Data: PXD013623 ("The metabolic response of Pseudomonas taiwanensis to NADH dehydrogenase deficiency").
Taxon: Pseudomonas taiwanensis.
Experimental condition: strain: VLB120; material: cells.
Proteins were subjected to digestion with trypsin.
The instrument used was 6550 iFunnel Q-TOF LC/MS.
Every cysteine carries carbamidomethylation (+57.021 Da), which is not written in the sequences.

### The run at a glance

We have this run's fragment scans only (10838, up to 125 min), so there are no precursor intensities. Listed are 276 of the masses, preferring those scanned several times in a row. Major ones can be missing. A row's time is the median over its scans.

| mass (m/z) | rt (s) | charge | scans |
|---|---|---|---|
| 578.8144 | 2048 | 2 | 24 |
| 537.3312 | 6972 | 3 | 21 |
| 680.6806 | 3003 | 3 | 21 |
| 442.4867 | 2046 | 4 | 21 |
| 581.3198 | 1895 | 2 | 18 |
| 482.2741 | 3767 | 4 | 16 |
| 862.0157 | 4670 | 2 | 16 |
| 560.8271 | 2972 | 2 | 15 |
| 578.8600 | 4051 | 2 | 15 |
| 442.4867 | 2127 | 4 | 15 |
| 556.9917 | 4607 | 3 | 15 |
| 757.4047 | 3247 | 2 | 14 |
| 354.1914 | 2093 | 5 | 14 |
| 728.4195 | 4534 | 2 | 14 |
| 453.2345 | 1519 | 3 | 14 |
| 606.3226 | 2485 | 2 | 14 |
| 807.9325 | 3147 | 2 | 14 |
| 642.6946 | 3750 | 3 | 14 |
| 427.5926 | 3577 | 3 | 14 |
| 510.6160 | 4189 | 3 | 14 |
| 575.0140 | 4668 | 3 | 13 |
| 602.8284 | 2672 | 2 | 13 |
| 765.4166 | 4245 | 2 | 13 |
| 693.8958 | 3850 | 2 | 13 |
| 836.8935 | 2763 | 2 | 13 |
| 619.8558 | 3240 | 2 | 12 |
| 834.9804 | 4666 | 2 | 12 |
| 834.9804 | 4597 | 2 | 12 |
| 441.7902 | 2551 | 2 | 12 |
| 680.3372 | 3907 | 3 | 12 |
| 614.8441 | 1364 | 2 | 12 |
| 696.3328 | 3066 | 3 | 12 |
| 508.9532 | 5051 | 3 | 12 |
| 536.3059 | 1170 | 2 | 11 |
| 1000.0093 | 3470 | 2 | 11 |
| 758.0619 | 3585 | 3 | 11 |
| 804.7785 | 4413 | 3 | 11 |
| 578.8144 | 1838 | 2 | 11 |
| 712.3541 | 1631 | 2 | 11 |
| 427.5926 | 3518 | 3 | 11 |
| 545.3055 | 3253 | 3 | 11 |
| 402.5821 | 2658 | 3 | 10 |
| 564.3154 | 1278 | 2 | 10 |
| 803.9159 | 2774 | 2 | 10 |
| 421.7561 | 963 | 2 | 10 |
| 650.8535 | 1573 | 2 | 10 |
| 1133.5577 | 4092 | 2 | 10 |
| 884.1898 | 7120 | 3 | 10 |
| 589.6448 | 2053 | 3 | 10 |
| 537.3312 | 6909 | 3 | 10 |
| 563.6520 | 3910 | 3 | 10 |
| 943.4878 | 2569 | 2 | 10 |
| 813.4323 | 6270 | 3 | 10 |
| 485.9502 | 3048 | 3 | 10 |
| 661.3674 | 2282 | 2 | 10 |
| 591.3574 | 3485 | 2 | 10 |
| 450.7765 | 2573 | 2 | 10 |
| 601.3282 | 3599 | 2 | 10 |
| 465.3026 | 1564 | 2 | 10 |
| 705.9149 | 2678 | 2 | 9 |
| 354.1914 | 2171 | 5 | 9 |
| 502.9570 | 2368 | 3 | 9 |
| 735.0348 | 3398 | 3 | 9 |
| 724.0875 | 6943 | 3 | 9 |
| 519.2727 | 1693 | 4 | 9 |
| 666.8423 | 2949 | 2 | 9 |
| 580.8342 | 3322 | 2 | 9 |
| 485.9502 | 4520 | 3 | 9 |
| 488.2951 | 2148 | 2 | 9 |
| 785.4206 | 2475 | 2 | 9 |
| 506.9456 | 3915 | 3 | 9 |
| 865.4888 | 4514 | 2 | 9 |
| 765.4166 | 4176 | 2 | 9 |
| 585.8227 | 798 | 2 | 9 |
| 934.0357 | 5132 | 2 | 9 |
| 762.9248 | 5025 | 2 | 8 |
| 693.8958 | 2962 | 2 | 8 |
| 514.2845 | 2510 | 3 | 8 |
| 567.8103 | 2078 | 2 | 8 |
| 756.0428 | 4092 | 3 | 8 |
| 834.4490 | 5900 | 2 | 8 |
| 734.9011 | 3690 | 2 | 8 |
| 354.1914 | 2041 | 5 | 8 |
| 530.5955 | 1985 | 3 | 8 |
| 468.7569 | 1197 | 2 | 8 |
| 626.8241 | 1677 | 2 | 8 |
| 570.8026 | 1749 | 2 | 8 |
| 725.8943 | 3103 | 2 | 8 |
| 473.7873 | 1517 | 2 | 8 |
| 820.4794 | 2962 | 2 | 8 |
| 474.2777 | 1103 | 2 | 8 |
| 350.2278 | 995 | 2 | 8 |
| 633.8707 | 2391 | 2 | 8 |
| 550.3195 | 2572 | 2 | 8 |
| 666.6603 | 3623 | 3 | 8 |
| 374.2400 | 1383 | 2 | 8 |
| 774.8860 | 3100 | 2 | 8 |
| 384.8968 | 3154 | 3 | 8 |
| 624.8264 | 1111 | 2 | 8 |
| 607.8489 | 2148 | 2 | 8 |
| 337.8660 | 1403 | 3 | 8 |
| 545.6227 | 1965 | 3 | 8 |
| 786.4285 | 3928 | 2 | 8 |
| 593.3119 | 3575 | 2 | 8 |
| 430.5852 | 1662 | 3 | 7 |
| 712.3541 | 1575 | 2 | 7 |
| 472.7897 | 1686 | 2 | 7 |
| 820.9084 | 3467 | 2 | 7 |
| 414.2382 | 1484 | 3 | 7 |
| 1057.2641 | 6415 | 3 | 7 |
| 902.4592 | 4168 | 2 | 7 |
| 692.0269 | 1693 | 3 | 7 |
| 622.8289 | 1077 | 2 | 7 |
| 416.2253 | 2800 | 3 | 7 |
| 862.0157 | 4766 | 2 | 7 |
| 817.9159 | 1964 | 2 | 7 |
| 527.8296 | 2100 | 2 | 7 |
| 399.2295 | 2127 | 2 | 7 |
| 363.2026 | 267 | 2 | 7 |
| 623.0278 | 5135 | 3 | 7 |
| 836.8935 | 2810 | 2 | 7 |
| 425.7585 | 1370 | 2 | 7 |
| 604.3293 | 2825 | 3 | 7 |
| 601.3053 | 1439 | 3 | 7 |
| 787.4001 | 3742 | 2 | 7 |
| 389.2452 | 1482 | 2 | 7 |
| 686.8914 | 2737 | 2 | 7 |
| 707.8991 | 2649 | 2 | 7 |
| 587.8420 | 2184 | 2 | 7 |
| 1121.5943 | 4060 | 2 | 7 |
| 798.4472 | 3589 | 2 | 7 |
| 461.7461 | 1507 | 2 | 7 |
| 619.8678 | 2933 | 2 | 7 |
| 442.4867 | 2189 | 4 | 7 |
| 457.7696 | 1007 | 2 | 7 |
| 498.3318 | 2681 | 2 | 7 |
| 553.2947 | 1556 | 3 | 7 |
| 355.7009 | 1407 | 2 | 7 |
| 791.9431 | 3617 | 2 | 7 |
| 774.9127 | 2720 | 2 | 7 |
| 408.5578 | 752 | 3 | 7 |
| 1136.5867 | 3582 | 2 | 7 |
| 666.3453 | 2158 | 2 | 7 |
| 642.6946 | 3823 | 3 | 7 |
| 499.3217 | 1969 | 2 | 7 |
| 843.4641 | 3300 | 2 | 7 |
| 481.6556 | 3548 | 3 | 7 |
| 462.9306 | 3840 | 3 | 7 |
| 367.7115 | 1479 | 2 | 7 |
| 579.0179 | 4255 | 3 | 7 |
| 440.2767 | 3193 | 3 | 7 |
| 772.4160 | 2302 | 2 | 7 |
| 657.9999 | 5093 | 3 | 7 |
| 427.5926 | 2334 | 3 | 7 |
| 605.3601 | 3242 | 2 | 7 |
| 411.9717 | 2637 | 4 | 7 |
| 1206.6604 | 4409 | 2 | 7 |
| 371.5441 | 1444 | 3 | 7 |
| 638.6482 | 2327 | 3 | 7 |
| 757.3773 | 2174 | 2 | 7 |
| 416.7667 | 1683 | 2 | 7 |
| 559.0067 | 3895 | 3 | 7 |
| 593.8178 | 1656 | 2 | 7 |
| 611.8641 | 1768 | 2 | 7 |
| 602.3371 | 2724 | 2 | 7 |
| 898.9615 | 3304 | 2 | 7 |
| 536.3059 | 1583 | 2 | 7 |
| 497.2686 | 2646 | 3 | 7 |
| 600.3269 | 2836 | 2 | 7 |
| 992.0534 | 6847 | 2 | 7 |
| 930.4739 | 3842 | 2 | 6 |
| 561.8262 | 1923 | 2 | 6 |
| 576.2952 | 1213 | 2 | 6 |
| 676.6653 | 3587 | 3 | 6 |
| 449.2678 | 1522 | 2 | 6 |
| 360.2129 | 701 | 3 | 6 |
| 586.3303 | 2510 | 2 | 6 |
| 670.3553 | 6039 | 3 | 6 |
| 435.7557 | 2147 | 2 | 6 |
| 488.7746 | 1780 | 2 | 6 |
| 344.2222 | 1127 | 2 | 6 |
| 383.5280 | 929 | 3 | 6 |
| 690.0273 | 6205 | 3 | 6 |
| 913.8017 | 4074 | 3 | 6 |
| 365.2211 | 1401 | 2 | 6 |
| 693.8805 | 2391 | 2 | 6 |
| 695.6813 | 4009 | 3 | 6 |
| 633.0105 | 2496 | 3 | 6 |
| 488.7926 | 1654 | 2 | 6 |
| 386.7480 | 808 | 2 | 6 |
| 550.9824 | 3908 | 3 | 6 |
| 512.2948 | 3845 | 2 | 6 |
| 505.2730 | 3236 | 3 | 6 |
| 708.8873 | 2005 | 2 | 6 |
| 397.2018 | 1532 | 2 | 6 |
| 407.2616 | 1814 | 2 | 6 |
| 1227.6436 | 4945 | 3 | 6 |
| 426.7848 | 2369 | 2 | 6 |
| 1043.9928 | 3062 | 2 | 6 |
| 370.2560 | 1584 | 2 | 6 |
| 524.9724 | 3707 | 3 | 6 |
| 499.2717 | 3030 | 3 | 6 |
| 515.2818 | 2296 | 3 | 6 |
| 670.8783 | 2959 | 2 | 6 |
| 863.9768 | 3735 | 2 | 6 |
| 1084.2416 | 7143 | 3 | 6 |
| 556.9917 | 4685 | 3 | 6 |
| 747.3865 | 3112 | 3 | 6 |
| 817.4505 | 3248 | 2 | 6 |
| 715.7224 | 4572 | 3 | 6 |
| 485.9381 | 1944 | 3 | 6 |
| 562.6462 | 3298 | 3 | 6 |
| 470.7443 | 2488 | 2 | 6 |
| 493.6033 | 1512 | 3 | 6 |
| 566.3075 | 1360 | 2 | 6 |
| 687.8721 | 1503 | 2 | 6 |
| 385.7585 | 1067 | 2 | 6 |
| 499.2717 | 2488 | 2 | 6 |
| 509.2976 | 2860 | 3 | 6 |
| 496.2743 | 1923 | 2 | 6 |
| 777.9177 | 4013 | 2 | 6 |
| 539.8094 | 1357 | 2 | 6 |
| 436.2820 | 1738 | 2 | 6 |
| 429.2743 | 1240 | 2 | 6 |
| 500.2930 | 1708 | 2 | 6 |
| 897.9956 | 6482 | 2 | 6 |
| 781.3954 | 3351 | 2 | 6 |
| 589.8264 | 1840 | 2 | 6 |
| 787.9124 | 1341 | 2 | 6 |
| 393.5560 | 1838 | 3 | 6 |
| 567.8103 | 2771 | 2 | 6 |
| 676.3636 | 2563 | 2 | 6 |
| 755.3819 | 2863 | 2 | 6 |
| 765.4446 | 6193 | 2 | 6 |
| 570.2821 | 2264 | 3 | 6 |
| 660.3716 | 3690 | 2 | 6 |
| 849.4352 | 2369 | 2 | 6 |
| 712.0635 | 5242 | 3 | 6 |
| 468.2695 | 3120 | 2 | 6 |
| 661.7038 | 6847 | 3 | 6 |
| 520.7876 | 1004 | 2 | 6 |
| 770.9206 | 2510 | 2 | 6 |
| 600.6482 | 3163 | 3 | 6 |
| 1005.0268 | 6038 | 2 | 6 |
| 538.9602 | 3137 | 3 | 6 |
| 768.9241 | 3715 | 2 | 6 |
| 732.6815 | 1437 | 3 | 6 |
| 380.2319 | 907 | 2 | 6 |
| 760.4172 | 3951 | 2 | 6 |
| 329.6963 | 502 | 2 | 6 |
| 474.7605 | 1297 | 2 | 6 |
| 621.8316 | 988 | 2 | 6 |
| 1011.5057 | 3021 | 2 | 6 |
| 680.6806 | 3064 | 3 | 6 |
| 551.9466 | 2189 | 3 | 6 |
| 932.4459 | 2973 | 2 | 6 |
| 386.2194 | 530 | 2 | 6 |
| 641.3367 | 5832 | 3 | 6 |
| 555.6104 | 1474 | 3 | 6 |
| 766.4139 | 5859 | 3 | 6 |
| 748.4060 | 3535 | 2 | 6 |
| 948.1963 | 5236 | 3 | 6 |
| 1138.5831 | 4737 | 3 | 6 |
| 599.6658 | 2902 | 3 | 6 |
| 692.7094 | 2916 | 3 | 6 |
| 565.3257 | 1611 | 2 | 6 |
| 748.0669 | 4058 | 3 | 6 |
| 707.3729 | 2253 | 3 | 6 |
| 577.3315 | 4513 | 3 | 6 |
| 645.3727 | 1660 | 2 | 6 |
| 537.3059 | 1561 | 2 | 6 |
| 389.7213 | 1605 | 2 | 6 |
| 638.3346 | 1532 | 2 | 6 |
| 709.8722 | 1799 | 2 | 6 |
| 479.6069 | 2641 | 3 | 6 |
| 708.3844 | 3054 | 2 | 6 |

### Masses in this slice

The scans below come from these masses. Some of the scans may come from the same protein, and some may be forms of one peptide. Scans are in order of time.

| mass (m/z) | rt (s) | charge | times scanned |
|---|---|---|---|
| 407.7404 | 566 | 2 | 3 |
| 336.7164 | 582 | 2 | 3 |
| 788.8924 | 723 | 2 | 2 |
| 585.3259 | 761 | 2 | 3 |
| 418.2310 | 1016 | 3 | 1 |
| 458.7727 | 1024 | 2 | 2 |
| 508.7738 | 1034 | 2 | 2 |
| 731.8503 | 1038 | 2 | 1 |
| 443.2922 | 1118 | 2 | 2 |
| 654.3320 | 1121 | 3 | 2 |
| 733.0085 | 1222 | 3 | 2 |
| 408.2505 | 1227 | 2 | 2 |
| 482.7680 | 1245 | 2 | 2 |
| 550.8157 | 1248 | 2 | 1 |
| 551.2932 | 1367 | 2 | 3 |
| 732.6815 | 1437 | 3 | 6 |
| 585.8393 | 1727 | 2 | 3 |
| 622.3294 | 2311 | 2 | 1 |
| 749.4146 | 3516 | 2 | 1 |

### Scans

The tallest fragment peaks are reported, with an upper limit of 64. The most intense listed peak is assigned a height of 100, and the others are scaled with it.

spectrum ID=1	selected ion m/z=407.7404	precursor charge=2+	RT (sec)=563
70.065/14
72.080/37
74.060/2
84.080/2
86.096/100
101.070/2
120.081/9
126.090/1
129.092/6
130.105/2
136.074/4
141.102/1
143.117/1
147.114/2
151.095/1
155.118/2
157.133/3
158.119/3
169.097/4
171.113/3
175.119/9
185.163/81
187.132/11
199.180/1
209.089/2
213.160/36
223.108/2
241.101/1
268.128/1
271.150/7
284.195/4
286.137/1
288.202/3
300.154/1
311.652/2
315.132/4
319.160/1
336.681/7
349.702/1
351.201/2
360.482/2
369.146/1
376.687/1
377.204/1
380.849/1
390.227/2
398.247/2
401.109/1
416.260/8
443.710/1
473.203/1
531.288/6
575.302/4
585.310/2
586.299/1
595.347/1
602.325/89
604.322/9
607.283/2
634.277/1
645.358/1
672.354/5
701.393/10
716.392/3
Peak labels: 175.12 y(1), 288.20 y(2), 416.26 y(3), 531.29 y(4), 602.33 y(5), 701.39 y(6), 351.20 y(6)++, 213.16 b(2), 284.20 b(3), 185.16 a(2), 143.12 int VA-CO, 171.11 int VA, 286.14 int VAD, 315.13 int ADQ, 72.08 imm. V, 86.10 imm. L/I, 101.07 imm. Q
Plausible peptides:
1. LVADQIR	0.95

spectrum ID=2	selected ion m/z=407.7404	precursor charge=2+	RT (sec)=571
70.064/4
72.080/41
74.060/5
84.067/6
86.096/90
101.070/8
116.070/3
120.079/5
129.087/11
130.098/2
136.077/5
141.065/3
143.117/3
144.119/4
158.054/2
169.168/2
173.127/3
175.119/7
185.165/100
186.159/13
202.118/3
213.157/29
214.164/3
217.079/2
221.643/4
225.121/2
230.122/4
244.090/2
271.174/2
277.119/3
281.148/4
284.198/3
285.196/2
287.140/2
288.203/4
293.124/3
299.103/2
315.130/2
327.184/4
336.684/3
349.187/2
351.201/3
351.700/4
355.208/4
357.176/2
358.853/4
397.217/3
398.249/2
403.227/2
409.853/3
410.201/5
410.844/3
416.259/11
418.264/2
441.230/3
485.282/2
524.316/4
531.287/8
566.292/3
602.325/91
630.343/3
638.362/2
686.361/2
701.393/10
Same precursor as scan 1 and at about the same time. Recurring here: scan 1's b(3), y(1), y(2), y(3), y(4), y(5), y(6) and y(6)++.
Peak labels: 175.12 y(1), 288.20 y(2), 416.26 y(3), 531.29 y(4), 602.33 y(5), 701.39 y(6), 351.20 y(6)++, 213.16 b(2), 284.20 b(3), 271.17 y(2)-NH3, 398.25 y(3)-H2O, 185.17 a(2), 244.09 int DQ, 315.13 int ADQ, 357.18 int DQI, 72.08 imm. V, 86.10 imm. L/I, 101.07 imm. Q
Plausible peptides:
1. LVADQIR	0.95

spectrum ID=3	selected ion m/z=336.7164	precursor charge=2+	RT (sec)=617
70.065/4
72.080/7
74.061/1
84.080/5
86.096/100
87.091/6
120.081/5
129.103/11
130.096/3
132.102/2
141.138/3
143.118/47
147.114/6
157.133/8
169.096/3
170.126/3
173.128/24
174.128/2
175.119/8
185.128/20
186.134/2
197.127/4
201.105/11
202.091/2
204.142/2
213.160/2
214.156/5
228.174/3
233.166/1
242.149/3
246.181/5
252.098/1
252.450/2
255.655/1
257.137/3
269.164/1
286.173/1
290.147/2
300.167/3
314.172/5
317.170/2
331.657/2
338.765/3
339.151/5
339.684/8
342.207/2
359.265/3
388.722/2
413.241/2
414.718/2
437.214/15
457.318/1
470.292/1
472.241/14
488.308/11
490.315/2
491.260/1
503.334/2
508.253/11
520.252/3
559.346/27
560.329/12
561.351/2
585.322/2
Peak labels: none
Plausible peptides: no peptide assigned

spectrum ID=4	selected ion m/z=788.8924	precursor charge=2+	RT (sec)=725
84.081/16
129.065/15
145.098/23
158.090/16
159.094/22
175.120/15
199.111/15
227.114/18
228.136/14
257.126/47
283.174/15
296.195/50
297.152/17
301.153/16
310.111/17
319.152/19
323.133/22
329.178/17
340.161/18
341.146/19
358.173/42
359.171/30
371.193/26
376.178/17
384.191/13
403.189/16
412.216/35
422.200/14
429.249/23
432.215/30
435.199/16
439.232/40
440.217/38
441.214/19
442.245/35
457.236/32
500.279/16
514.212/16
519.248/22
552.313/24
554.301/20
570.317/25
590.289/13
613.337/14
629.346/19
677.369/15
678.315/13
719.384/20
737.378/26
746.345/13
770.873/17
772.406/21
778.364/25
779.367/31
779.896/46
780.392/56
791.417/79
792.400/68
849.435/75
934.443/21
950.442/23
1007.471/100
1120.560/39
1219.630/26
Peak labels: 175.12 y(1), 432.22 y(4), 519.25 y(5), 590.29 y(6), 778.36 y(8), 950.44 y(10), 1007.47 y(11), 1120.56 y(12), 1219.63 y(13), 257.13 b(3), 358.17 b(4), 457.24 b(5), 570.32 b(6), 340.16 b(4)-H2O, 341.15 b(4)-NH3, 439.23 b(5)-H2O, 440.22 b(5)-NH3, 552.31 b(6)-H2O, 158.09 a(2), 779.90 precursor-H2O++, 780.39 precursor-NH3++, 129.07 int GA, 329.18 int GATV
Plausible peptides:
1. QGATVIGTATSASGAER	0.99

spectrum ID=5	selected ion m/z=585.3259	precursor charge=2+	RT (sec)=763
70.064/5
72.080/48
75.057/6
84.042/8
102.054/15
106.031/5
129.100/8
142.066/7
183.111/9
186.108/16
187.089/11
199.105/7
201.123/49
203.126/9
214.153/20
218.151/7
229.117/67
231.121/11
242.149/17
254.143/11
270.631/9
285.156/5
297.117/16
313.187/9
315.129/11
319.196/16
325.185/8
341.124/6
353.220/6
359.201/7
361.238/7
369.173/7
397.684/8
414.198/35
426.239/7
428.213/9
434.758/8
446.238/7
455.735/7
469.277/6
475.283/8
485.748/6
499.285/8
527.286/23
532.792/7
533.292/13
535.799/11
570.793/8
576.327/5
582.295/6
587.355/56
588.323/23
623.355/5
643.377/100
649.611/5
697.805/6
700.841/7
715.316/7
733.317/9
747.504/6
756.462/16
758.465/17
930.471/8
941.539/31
Peak labels: 218.15 y(2), 319.20 y(3), 475.28 y(5), 643.38 y(7), 756.46 y(8), 941.54 y(10), 535.80 y(11)++, 229.12 b(2), 414.20 b(4), 527.29 b(5), 313.19 y(7)-H2O++, 201.12 a(2), 499.29 a(5), 576.33 precursor-H2O++, 214.15 int QL-CO, 242.15 int QL, 297.12 int EGQ-H2O, 315.13 int EGQ, 325.19 int PAGV, 428.21 int EGQL, 70.06 imm. P, 72.08 imm. V, 102.05 imm. E
Plausible peptides:
1. VEGQLPAGVTAK	0.99

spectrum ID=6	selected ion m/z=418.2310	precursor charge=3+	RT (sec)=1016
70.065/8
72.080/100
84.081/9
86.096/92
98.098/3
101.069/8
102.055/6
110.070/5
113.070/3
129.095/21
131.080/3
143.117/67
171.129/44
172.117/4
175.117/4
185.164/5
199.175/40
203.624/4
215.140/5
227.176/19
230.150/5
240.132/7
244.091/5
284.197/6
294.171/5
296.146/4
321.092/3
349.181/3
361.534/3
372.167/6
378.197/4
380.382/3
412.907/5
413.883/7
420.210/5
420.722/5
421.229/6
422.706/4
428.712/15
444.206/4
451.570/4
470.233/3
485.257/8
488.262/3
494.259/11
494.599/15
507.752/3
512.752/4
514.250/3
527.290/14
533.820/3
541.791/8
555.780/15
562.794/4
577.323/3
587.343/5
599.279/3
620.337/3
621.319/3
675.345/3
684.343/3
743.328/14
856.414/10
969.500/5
Peak labels: 470.23 y(4), 599.28 y(5), 743.33 y(7), 372.17 y(7)++, 856.41 y(8), 428.71 y(8)++, 969.50 y(9), 485.26 y(9)++, 541.79 y(10)++, 361.53 y(10)+++, 284.20 b(3), 143.12 a(2), 227.18 int IL, 72.08 imm. V, 84.08 imm. K-NH3, 86.10 imm. L/I, 102.06 imm. E, 110.07 imm. H
Plausible peptides:
1. AVILLGSEHEGK	0.50
2. another sequence or form	0.50

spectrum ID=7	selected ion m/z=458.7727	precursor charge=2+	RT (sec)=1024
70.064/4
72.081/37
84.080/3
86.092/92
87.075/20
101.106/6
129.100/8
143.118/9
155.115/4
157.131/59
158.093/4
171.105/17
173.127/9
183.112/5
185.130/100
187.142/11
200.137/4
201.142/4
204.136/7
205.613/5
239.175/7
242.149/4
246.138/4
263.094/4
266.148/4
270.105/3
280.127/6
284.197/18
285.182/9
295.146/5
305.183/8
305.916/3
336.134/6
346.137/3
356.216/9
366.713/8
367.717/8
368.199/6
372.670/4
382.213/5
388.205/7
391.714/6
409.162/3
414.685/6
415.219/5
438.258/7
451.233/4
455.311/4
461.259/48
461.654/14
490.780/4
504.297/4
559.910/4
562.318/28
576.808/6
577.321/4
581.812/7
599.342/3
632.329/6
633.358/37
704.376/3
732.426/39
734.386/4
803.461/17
Peak labels: 204.14 y(2), 305.18 y(3), 562.32 y(6), 633.36 y(7), 732.43 y(8), 366.71 y(8)++, 803.46 y(9), 185.13 b(2), 284.20 b(3), 157.13 a(2), 242.15 int AVA, 72.08 imm. V, 84.08 imm. K-NH3, 101.11 imm. K
Plausible peptides:
1. LAVAGLSTGK	0.99

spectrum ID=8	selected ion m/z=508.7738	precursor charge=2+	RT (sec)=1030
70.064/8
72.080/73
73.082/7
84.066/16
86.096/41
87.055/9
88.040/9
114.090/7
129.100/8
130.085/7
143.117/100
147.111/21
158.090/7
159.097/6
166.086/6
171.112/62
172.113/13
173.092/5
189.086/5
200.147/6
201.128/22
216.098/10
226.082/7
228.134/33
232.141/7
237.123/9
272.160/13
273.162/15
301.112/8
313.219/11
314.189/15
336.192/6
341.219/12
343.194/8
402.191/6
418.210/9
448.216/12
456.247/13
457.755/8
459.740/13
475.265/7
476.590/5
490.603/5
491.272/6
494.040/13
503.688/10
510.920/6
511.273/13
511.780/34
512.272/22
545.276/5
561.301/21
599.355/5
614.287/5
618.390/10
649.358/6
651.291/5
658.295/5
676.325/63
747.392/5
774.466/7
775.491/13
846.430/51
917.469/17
Peak labels: 232.14 y(2), 448.22 y(4), 561.30 y(5), 676.33 y(6), 846.43 y(8), 917.47 y(9), 171.11 b(2), 228.13 b(3), 341.22 b(4), 456.25 b(5), 158.09 y(1)-NH3, 143.12 a(2), 72.08 imm. V, 86.10 imm. L/I, 88.04 imm. D, 73.08 imm. V isotope
Plausible peptides:
1. VAGLDLESGR	0.90

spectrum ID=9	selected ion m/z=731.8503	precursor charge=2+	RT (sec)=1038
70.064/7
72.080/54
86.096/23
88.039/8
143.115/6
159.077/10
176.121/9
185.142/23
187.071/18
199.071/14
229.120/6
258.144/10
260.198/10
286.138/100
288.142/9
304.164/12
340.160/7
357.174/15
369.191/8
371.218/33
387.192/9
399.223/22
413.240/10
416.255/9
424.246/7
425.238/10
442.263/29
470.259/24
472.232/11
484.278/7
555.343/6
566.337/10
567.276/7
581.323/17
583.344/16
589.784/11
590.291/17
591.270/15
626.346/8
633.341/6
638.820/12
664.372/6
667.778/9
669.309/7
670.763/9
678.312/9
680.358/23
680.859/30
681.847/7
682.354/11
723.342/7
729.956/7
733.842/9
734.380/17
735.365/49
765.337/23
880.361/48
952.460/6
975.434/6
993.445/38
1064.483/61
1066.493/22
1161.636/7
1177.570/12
Peak labels: 304.16 y(2), 591.27 y(5), 765.34 y(7), 880.36 y(8), 993.45 y(9), 1064.48 y(10), 1177.57 y(11), 638.82 y(12)++, 187.07 b(2), 286.14 b(3), 399.22 b(4), 470.26 b(5), 583.34 b(6), 975.43 y(9)-H2O, 680.36 b(7)-H2O, 159.08 a(2), 258.14 a(3), 442.26 a(5), 723.34 precursor-NH3++, 229.12 int EV, 413.24 int EVIA, 72.08 imm. V, 86.10 imm. L/I, 88.04 imm. D
Plausible peptides:
1. GEVIALDSSTGEER	0.99

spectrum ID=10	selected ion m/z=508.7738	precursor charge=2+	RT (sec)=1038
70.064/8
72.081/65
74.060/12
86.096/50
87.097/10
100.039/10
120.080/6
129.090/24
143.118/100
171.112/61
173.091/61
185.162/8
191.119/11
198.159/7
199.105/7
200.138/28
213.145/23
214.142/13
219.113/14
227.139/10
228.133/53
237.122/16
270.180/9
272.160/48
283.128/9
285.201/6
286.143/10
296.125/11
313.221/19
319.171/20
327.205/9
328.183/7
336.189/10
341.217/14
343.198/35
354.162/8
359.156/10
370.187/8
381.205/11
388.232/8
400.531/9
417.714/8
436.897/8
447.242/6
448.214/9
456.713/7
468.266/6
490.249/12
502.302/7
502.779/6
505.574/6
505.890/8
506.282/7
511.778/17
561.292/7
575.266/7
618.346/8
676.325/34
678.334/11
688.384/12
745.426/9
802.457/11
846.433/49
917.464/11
The same precursor as scan 8 and at about the same time. Recurring here: scan 8's b(2), b(3), b(4), y(4), y(5), y(6), y(8) and y(9).
Peak labels: 319.17 y(3), 448.21 y(4), 561.29 y(5), 676.33 y(6), 846.43 y(8), 917.46 y(9), 171.11 b(2), 228.13 b(3), 341.22 b(4), 143.12 a(2), 200.14 a(3), 313.22 a(4), 72.08 imm. V, 86.10 imm. L/I, 87.10 imm. L/I isotope
Plausible peptides:
1. VAGLDLESGR	0.90

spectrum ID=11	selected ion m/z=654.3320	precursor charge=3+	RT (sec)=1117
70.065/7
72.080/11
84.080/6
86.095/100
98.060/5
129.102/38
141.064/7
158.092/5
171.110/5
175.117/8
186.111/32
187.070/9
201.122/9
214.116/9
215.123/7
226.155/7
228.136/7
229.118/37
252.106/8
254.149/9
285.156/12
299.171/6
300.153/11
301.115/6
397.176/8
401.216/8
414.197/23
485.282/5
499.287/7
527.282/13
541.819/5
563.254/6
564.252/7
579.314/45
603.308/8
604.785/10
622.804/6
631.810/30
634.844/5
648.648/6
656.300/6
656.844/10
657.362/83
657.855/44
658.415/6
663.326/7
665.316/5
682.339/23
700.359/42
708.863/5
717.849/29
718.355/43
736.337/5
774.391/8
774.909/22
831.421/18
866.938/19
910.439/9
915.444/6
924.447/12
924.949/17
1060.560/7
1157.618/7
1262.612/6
Peak labels: 175.12 y(1), 401.22 y(3), 603.31 y(5), 700.36 y(6), 1262.61 y(11), 631.81 y(11)++, 682.34 y(12)++, 717.85 y(13)++, 774.39 y(14)++, 831.42 y(15)++, 866.94 y(16)++, 924.45 y(17)++, 229.12 b(2), 300.15 b(3), 414.20 b(4), 527.28 b(5), 158.09 y(1)-NH3, 915.44 y(17)-H2O++, 397.18 b(4)-NH3, 622.80 b(12)-NH3++, 201.12 a(2), 499.29 a(5), 648.65 precursor-NH3+++, 187.07 int DA, 228.14 int NI, 252.11 int HN, 299.17 int ANI, 301.12 int DAN, 563.25 int PDHNV, 70.07 imm. P, 72.08 imm. V, 86.10 imm. L/I, 718.36 y(13)++ isotope, 924.95 y(17)++ isotope
Plausible peptides:
1. IDANIATPDHNVPTTPER	0.90

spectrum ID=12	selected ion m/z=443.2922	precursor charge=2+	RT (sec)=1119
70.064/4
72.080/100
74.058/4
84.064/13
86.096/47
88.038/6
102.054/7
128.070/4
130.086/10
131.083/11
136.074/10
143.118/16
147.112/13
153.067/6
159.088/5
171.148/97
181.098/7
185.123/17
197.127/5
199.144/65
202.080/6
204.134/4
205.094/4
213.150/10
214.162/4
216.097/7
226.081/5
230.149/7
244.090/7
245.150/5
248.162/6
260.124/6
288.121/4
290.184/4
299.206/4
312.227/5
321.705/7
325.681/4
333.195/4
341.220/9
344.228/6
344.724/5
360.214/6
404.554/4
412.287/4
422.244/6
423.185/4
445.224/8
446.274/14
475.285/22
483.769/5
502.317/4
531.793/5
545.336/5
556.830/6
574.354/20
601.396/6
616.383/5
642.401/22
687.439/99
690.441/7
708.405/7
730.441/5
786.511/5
Peak labels: 147.11 y(1), 248.16 y(2), 475.29 y(5), 574.35 y(6), 687.44 y(7), 344.23 y(7)++, 786.51 y(8), 199.14 b(2), 312.23 b(3), 130.09 y(1)-NH3, 230.15 y(2)-H2O, 171.15 a(2), 341.22 int LVAG, 72.08 imm. V, 86.10 imm. L/I
Plausible peptides:
1. VVLVAGVTK	0.99

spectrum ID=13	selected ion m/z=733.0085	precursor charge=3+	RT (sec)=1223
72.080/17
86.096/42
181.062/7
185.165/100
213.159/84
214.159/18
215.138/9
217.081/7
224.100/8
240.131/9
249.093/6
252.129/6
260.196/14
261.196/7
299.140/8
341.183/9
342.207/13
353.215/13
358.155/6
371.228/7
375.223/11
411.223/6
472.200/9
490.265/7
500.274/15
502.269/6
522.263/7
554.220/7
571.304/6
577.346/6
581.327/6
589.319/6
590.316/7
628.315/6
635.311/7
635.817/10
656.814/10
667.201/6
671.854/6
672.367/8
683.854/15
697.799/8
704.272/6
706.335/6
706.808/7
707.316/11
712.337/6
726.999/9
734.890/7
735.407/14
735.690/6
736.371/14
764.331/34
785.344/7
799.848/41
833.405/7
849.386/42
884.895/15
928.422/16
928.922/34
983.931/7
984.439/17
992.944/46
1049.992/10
Peak labels: 260.20 y(2), 375.22 y(3), 589.32 y(5), 707.32 y(13)++, 764.33 y(14)++, 799.85 y(15)++, 849.39 y(16)++, 884.90 y(17)++, 928.42 y(18)++, 992.94 y(19)++, 213.16 b(2), 342.21 b(3), 500.27 b(5), 571.30 y(5)-H2O, 983.93 y(19)-H2O++, 984.44 y(19)-NH3++, 411.22 b(4)-H2O, 581.33 b(6)-H2O, 185.17 a(2), 727.00 precursor-H2O+++, 217.08 int ES, 72.08 imm. V, 86.10 imm. L/I, 928.92 y(18)++ isotope
Plausible peptides:
1. VLESAVANAEHN(+0.98)EGADVDDLK	0.55
2. VLESAVAN(+0.98)AEHNEGADVDDLK	0.35
Positional isomers that this scan does not fully resolve.

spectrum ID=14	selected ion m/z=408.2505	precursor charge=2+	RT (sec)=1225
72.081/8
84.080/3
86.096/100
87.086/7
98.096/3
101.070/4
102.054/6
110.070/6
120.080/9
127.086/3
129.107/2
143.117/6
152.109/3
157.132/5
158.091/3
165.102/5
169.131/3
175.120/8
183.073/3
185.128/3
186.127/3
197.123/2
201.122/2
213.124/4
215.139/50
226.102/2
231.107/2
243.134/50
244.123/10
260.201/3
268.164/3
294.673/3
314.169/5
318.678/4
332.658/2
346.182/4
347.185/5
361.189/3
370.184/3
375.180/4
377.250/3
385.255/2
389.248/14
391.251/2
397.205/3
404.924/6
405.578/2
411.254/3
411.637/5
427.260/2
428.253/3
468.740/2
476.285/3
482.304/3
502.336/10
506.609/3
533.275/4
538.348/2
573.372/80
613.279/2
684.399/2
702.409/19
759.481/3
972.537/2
Peak labels: 175.12 y(1), 389.25 y(3), 502.34 y(4), 573.37 y(5), 702.41 y(6), 243.13 b(2), 314.17 b(3), 427.26 b(4), 158.09 y(1)-NH3, 684.40 y(6)-H2O, 215.14 a(2), 157.13 int AL-CO, 185.13 int AL, 86.10 imm. L/I, 102.05 imm. E
Plausible peptides:
1. LEALTIR	0.95

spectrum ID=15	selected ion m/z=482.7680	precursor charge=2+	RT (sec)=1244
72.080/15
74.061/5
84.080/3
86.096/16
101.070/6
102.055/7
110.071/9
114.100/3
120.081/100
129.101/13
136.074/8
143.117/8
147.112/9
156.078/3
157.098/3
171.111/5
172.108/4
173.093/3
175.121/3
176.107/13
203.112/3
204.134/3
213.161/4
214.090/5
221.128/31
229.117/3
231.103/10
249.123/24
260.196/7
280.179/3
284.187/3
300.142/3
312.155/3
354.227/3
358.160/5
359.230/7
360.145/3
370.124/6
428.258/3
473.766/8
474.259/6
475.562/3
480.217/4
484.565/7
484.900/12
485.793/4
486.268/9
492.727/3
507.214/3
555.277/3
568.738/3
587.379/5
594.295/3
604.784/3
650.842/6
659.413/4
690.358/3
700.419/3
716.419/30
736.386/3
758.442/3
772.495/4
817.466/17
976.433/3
Peak labels: 147.11 y(1), 260.20 y(2), 587.38 y(5), 716.42 y(6), 817.47 y(7), 249.12 b(2), 507.21 b(4), 129.10 y(1)-H2O, 221.13 a(2), 473.77 precursor-H2O++, 474.26 precursor-NH3++, 213.16 int VL, 229.12 int EV, 358.16 int EEV, 72.08 imm. V, 74.06 imm. T, 84.08 imm. K-NH3, 86.10 imm. L/I, 102.06 imm. E, 120.08 imm. F
Plausible peptides:
1. FTEEVVLK	0.98

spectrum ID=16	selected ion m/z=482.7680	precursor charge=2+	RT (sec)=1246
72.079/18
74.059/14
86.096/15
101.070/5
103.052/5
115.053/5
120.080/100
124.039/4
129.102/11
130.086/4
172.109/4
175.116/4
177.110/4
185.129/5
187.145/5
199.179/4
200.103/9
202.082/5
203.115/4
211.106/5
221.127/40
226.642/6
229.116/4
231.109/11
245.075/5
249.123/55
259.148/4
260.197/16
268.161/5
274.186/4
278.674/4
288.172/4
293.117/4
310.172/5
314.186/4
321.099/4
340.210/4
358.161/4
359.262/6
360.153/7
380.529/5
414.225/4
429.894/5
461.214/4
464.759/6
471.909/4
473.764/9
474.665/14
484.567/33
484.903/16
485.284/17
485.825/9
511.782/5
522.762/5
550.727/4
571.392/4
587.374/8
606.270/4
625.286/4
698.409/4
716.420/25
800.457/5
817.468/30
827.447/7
The same precursor as scan 15 and at about the same time. Recurring here: that scan's b(2), y(2), y(5), y(6) and y(7).
Peak labels: 260.20 y(2), 359.26 y(3), 587.37 y(5), 716.42 y(6), 817.47 y(7), 249.12 b(2), 606.27 b(5), 129.10 y(1)-H2O, 130.09 y(1)-NH3, 698.41 y(6)-H2O, 231.11 b(2)-H2O, 360.15 b(3)-H2O, 221.13 a(2), 473.76 precursor-H2O++, 211.11 int EV-H2O, 229.12 int EV, 358.16 int EEV, 72.08 imm. V, 74.06 imm. T, 86.10 imm. L/I, 120.08 imm. F
Plausible peptides:
1. FTEEVVLK	0.99

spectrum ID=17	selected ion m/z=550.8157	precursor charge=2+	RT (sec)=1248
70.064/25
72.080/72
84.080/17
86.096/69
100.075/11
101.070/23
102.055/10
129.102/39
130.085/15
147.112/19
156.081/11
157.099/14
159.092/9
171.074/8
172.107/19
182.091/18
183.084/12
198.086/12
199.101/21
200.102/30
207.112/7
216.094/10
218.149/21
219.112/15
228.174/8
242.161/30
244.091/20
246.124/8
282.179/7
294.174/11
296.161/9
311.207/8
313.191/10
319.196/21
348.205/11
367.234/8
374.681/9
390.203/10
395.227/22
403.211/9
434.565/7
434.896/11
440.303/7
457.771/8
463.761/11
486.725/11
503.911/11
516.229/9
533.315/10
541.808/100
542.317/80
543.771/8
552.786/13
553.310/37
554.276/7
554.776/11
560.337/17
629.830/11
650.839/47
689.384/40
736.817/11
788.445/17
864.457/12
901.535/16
Peak labels: 147.11 y(1), 218.15 y(2), 319.20 y(3), 560.34 y(5), 689.38 y(6), 788.45 y(7), 901.54 y(8), 200.10 b(2), 129.10 y(1)-H2O, 130.09 y(1)-NH3, 182.09 b(2)-H2O, 296.16 b(3)-NH3, 395.23 b(4)-NH3, 101.07 a(1), 172.11 a(2), 541.81 precursor-H2O++, 72.08 imm. V, 84.08 imm. K-NH3, 86.10 imm. L/I, 102.06 imm. E
Plausible peptides:
1. QALVEQLTAK	0.99

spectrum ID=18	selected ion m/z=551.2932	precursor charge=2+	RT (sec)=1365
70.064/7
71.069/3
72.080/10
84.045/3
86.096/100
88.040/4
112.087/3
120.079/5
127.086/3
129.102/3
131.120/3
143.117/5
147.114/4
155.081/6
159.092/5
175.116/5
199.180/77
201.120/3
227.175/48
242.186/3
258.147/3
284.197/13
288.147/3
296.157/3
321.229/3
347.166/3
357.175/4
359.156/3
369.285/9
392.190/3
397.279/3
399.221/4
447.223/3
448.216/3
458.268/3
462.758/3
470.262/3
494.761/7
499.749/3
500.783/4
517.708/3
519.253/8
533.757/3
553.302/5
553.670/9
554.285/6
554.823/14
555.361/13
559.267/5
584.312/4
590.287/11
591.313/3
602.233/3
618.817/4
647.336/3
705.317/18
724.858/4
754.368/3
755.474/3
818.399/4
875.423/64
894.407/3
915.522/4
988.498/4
Peak labels: 175.12 y(1), 347.17 y(3), 448.22 y(4), 519.25 y(5), 590.29 y(6), 705.32 y(7), 818.40 y(8), 875.42 y(9), 988.50 y(10), 494.76 y(10)++, 227.18 b(2), 284.20 b(3), 397.28 b(4), 199.18 a(2), 369.29 a(4), 357.18 int GLDA, 359.16 int DAAT, 399.22 int IGLD, 86.10 imm. L/I, 88.04 imm. D, 112.09 imm. R-NH3
Plausible peptides:
1. LIGLDAATGDR	0.99

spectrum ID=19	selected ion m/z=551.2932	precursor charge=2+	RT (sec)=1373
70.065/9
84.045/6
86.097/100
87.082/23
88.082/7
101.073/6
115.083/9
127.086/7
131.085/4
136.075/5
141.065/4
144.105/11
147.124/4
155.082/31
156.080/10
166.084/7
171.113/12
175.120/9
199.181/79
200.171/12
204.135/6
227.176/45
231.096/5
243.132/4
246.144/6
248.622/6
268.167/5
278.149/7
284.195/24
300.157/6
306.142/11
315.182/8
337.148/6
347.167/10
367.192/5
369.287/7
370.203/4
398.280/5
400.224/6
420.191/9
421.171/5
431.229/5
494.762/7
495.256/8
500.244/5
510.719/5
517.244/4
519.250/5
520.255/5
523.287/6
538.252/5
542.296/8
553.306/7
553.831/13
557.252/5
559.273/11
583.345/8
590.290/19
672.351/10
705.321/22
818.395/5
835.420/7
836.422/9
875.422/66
Same precursor as scan 18 and at about the same time. Shared peaks include scan 18's y(1), y(3), y(5), y(6), y(7), y(8), y(9) and y(10)++.
Peak labels: 175.12 y(1), 347.17 y(3), 519.25 y(5), 590.29 y(6), 705.32 y(7), 818.40 y(8), 875.42 y(9), 494.76 y(10)++, 227.18 b(2), 284.20 b(3), 583.35 b(6), 199.18 a(2), 542.30 precursor-H2O++, 171.11 int IG, 300.16 int LDA, 86.10 imm. L/I
Plausible peptides:
1. LIGLDAATGDR	0.99

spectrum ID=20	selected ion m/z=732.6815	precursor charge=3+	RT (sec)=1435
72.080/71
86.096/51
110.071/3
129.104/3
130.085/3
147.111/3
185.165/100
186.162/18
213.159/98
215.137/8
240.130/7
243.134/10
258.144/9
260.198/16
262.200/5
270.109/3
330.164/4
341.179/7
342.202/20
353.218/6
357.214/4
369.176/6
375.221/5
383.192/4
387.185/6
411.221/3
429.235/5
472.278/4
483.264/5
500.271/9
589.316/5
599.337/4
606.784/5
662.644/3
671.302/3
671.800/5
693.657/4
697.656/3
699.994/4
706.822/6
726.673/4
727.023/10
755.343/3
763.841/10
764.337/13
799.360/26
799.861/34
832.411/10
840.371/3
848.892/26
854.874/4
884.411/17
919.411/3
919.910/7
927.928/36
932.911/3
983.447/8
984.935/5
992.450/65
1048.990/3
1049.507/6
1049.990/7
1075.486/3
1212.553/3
Peak labels: 147.11 y(1), 260.20 y(2), 375.22 y(3), 589.32 y(5), 832.41 y(8), 1075.49 y(10), 1212.55 y(11), 606.78 y(11)++, 671.30 y(12)++, 706.82 y(13)++, 763.84 y(14)++, 799.36 y(15)++, 848.89 y(16)++, 884.41 y(17)++, 927.93 y(18)++, 992.45 y(19)++, 1048.99 y(20)++, 213.16 b(2), 342.20 b(3), 429.24 b(4), 500.27 b(5), 599.34 b(6), 129.10 y(1)-H2O, 130.09 y(1)-NH3, 357.21 y(3)-H2O, 840.37 y(16)-NH3++, 919.41 y(18)-NH3++, 983.45 y(19)-H2O++, 411.22 b(4)-H2O, 185.17 a(2), 472.28 a(5), 726.67 precursor-H2O+++, 727.02 precursor-NH3+++, 215.14 int LE-CO, 243.13 int LE, 258.14 int SAV, 330.16 int LES, 387.19 int ESAV, 72.08 imm. V, 86.10 imm. L/I, 110.07 imm. H, 764.34 y(14)++ isotope, 799.86 y(15)++ isotope, 919.91 y(18)-NH3++ isotope
Plausible peptides:
1. VLESAVANAEHNEGADVDDLK	0.99

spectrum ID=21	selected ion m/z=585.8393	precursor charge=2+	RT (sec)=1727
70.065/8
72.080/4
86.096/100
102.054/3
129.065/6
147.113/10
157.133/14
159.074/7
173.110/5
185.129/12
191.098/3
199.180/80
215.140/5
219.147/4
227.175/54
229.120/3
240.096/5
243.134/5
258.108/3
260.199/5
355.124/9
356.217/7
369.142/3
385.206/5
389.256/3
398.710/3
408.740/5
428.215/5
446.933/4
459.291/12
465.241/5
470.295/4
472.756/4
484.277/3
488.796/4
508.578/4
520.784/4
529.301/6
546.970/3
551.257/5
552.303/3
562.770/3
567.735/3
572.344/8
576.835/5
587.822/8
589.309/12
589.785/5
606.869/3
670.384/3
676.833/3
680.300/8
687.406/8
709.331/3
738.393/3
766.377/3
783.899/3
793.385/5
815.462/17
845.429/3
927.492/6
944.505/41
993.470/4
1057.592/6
Peak labels: 147.11 y(1), 260.20 y(2), 459.29 y(4), 687.41 y(6), 815.46 y(7), 944.51 y(8), 472.76 y(8)++, 1057.59 y(9), 529.30 y(9)++, 227.18 b(2), 356.22 b(3), 484.28 b(4), 670.38 y(6)-NH3, 927.49 y(8)-NH3, 520.78 y(9)-NH3++, 199.18 a(2), 576.84 precursor-H2O++, 157.13 int LA-CO, 185.13 int LA, 215.14 int LE-CO, 229.12 int DL, 240.10 int EQ-H2O, 243.13 int LE, 258.11 int EQ, 428.22 int QDLA, 86.10 imm. L/I, 102.05 imm. E
Plausible peptides:
1. ILEQDLAQLK	0.99

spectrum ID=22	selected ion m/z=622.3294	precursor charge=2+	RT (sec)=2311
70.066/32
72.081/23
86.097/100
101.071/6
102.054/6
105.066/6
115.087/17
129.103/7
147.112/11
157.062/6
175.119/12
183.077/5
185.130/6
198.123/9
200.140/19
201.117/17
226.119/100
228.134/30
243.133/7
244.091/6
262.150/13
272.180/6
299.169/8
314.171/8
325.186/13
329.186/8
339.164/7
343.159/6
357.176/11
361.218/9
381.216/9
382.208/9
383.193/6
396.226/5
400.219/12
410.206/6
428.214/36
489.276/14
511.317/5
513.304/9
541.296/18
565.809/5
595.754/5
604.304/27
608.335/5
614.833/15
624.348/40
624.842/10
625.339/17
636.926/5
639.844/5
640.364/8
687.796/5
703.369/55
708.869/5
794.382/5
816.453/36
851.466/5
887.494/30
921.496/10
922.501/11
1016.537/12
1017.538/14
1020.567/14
Peak labels: 175.12 y(1), 262.15 y(2), 361.22 y(3), 489.28 y(4), 604.30 y(5), 703.37 y(6), 816.45 y(7), 887.49 y(8), 1016.54 y(9), 228.13 b(3), 357.18 b(4), 428.21 b(5), 541.30 b(6), 640.36 b(7), 400.22 y(7)-NH3++, 339.16 b(4)-H2O, 410.21 b(5)-H2O, 200.14 a(3), 513.30 a(6), 185.13 int AI, 243.13 int IE, 244.09 int DQ, 314.17 int IEA, 343.16 int VDQ, 72.08 imm. V, 86.10 imm. L/I, 101.07 imm. Q, 102.05 imm. E, 1017.54 y(9) isotope
Plausible peptides:
1. GGIEAIVDQVSR	0.99

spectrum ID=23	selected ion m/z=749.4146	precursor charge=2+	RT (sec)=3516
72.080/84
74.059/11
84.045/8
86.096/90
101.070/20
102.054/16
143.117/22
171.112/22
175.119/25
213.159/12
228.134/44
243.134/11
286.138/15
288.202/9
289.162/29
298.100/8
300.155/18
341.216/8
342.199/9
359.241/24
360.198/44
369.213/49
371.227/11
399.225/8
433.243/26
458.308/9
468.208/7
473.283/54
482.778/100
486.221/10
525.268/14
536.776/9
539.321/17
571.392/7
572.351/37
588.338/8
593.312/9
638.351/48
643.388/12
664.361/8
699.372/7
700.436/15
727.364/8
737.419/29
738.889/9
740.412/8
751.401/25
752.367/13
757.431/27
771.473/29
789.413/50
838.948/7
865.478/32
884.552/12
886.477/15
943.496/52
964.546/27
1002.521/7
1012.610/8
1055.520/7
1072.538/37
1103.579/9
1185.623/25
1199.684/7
Peak labels: 175.12 y(1), 288.20 y(2), 359.24 y(3), 458.31 y(4), 571.39 y(5), 700.44 y(6), 771.47 y(7), 884.55 y(8), 1012.61 y(9), 664.36 y(12)++, 171.11 b(2), 300.16 b(3), 486.22 b(5), 727.36 b(7), 468.21 b(5)-H2O, 143.12 a(2), 740.41 precursor-H2O++, 342.20 int ELV, 72.08 imm. V, 84.05 imm. E-H2O, 86.10 imm. L/I, 101.07 imm. Q, 102.05 imm. E
Plausible peptides:
1. GLEGEQLAELVALR	0.99

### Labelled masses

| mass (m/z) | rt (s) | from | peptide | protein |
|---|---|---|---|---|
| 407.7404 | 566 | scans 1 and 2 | LVADQIR | rplV |
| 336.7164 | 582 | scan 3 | no label | - |
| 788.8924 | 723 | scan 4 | QGATVIGTATSASGAER | fabG |
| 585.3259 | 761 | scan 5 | VEGQLPAGVTAK | leuC |
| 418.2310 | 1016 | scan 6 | AVILLGSEHEGK (only a guess) | alaS, if the peptide is right |
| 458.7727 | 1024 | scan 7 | LAVAGLSTGK | bamB |
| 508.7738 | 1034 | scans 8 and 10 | VAGLDLESGR | bamB |
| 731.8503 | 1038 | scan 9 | GEVIALDSSTGEER | bamB |
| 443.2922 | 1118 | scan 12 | VVLVAGVTK | alaS |
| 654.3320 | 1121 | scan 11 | IDANIATPDHNVPTTPER | leuC |
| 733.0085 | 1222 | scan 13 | VLESAVANAEHN(+0.98)EGADVDDLK (site uncertain) | rplV |
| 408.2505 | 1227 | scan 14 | LEALTIR | bamB |
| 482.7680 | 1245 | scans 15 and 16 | FTEEVVLK | bamB |
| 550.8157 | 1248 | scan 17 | QALVEQLTAK | hisC |
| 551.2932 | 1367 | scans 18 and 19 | LIGLDAATGDR | bamB |
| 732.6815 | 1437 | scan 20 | VLESAVANAEHNEGADVDDLK | rplV |
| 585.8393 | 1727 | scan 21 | ILEQDLAQLK | alaS |
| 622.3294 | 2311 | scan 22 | GGIEAIVDQVSR | leuC |
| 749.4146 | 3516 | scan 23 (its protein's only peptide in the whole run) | GLEGEQLAELVALR | Dihydroorotase (A0A7L9GK99) (rests on one peptide) |

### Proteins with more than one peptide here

- Scans 1, 2, 13 and 20: 2 peptides of 50S ribosomal protein L22 (rplV, A0ABR6VD74). These scans cover residues 19-25 and 50-70 of its 110 residues.
- Scans 5, 11 and 22: 3 peptides of 3-isopropylmalate dehydratase large subunit (leuC, A0A7L9G9G6). These scans cover residues 55-72, 74-85 and 175-186 of its 477 residues.
- Scans 7, 8, 9, 10, 14, 15, 16, 18 and 19: 6 peptides of Outer membrane protein assembly factor BamB (bamB, A0ABR6V545). These scans cover residues 44-51, 125-138, 167-177, 202-211, 263-272 and 383-389 of its 389 residues.
- Scans 12 and 21: 2 peptides of Alanine--tRNA ligase (alaS, A0A7L9GFM4). These scans cover residues 375-384 and 811-819 of its 874 residues. Scan 6 may belong here too.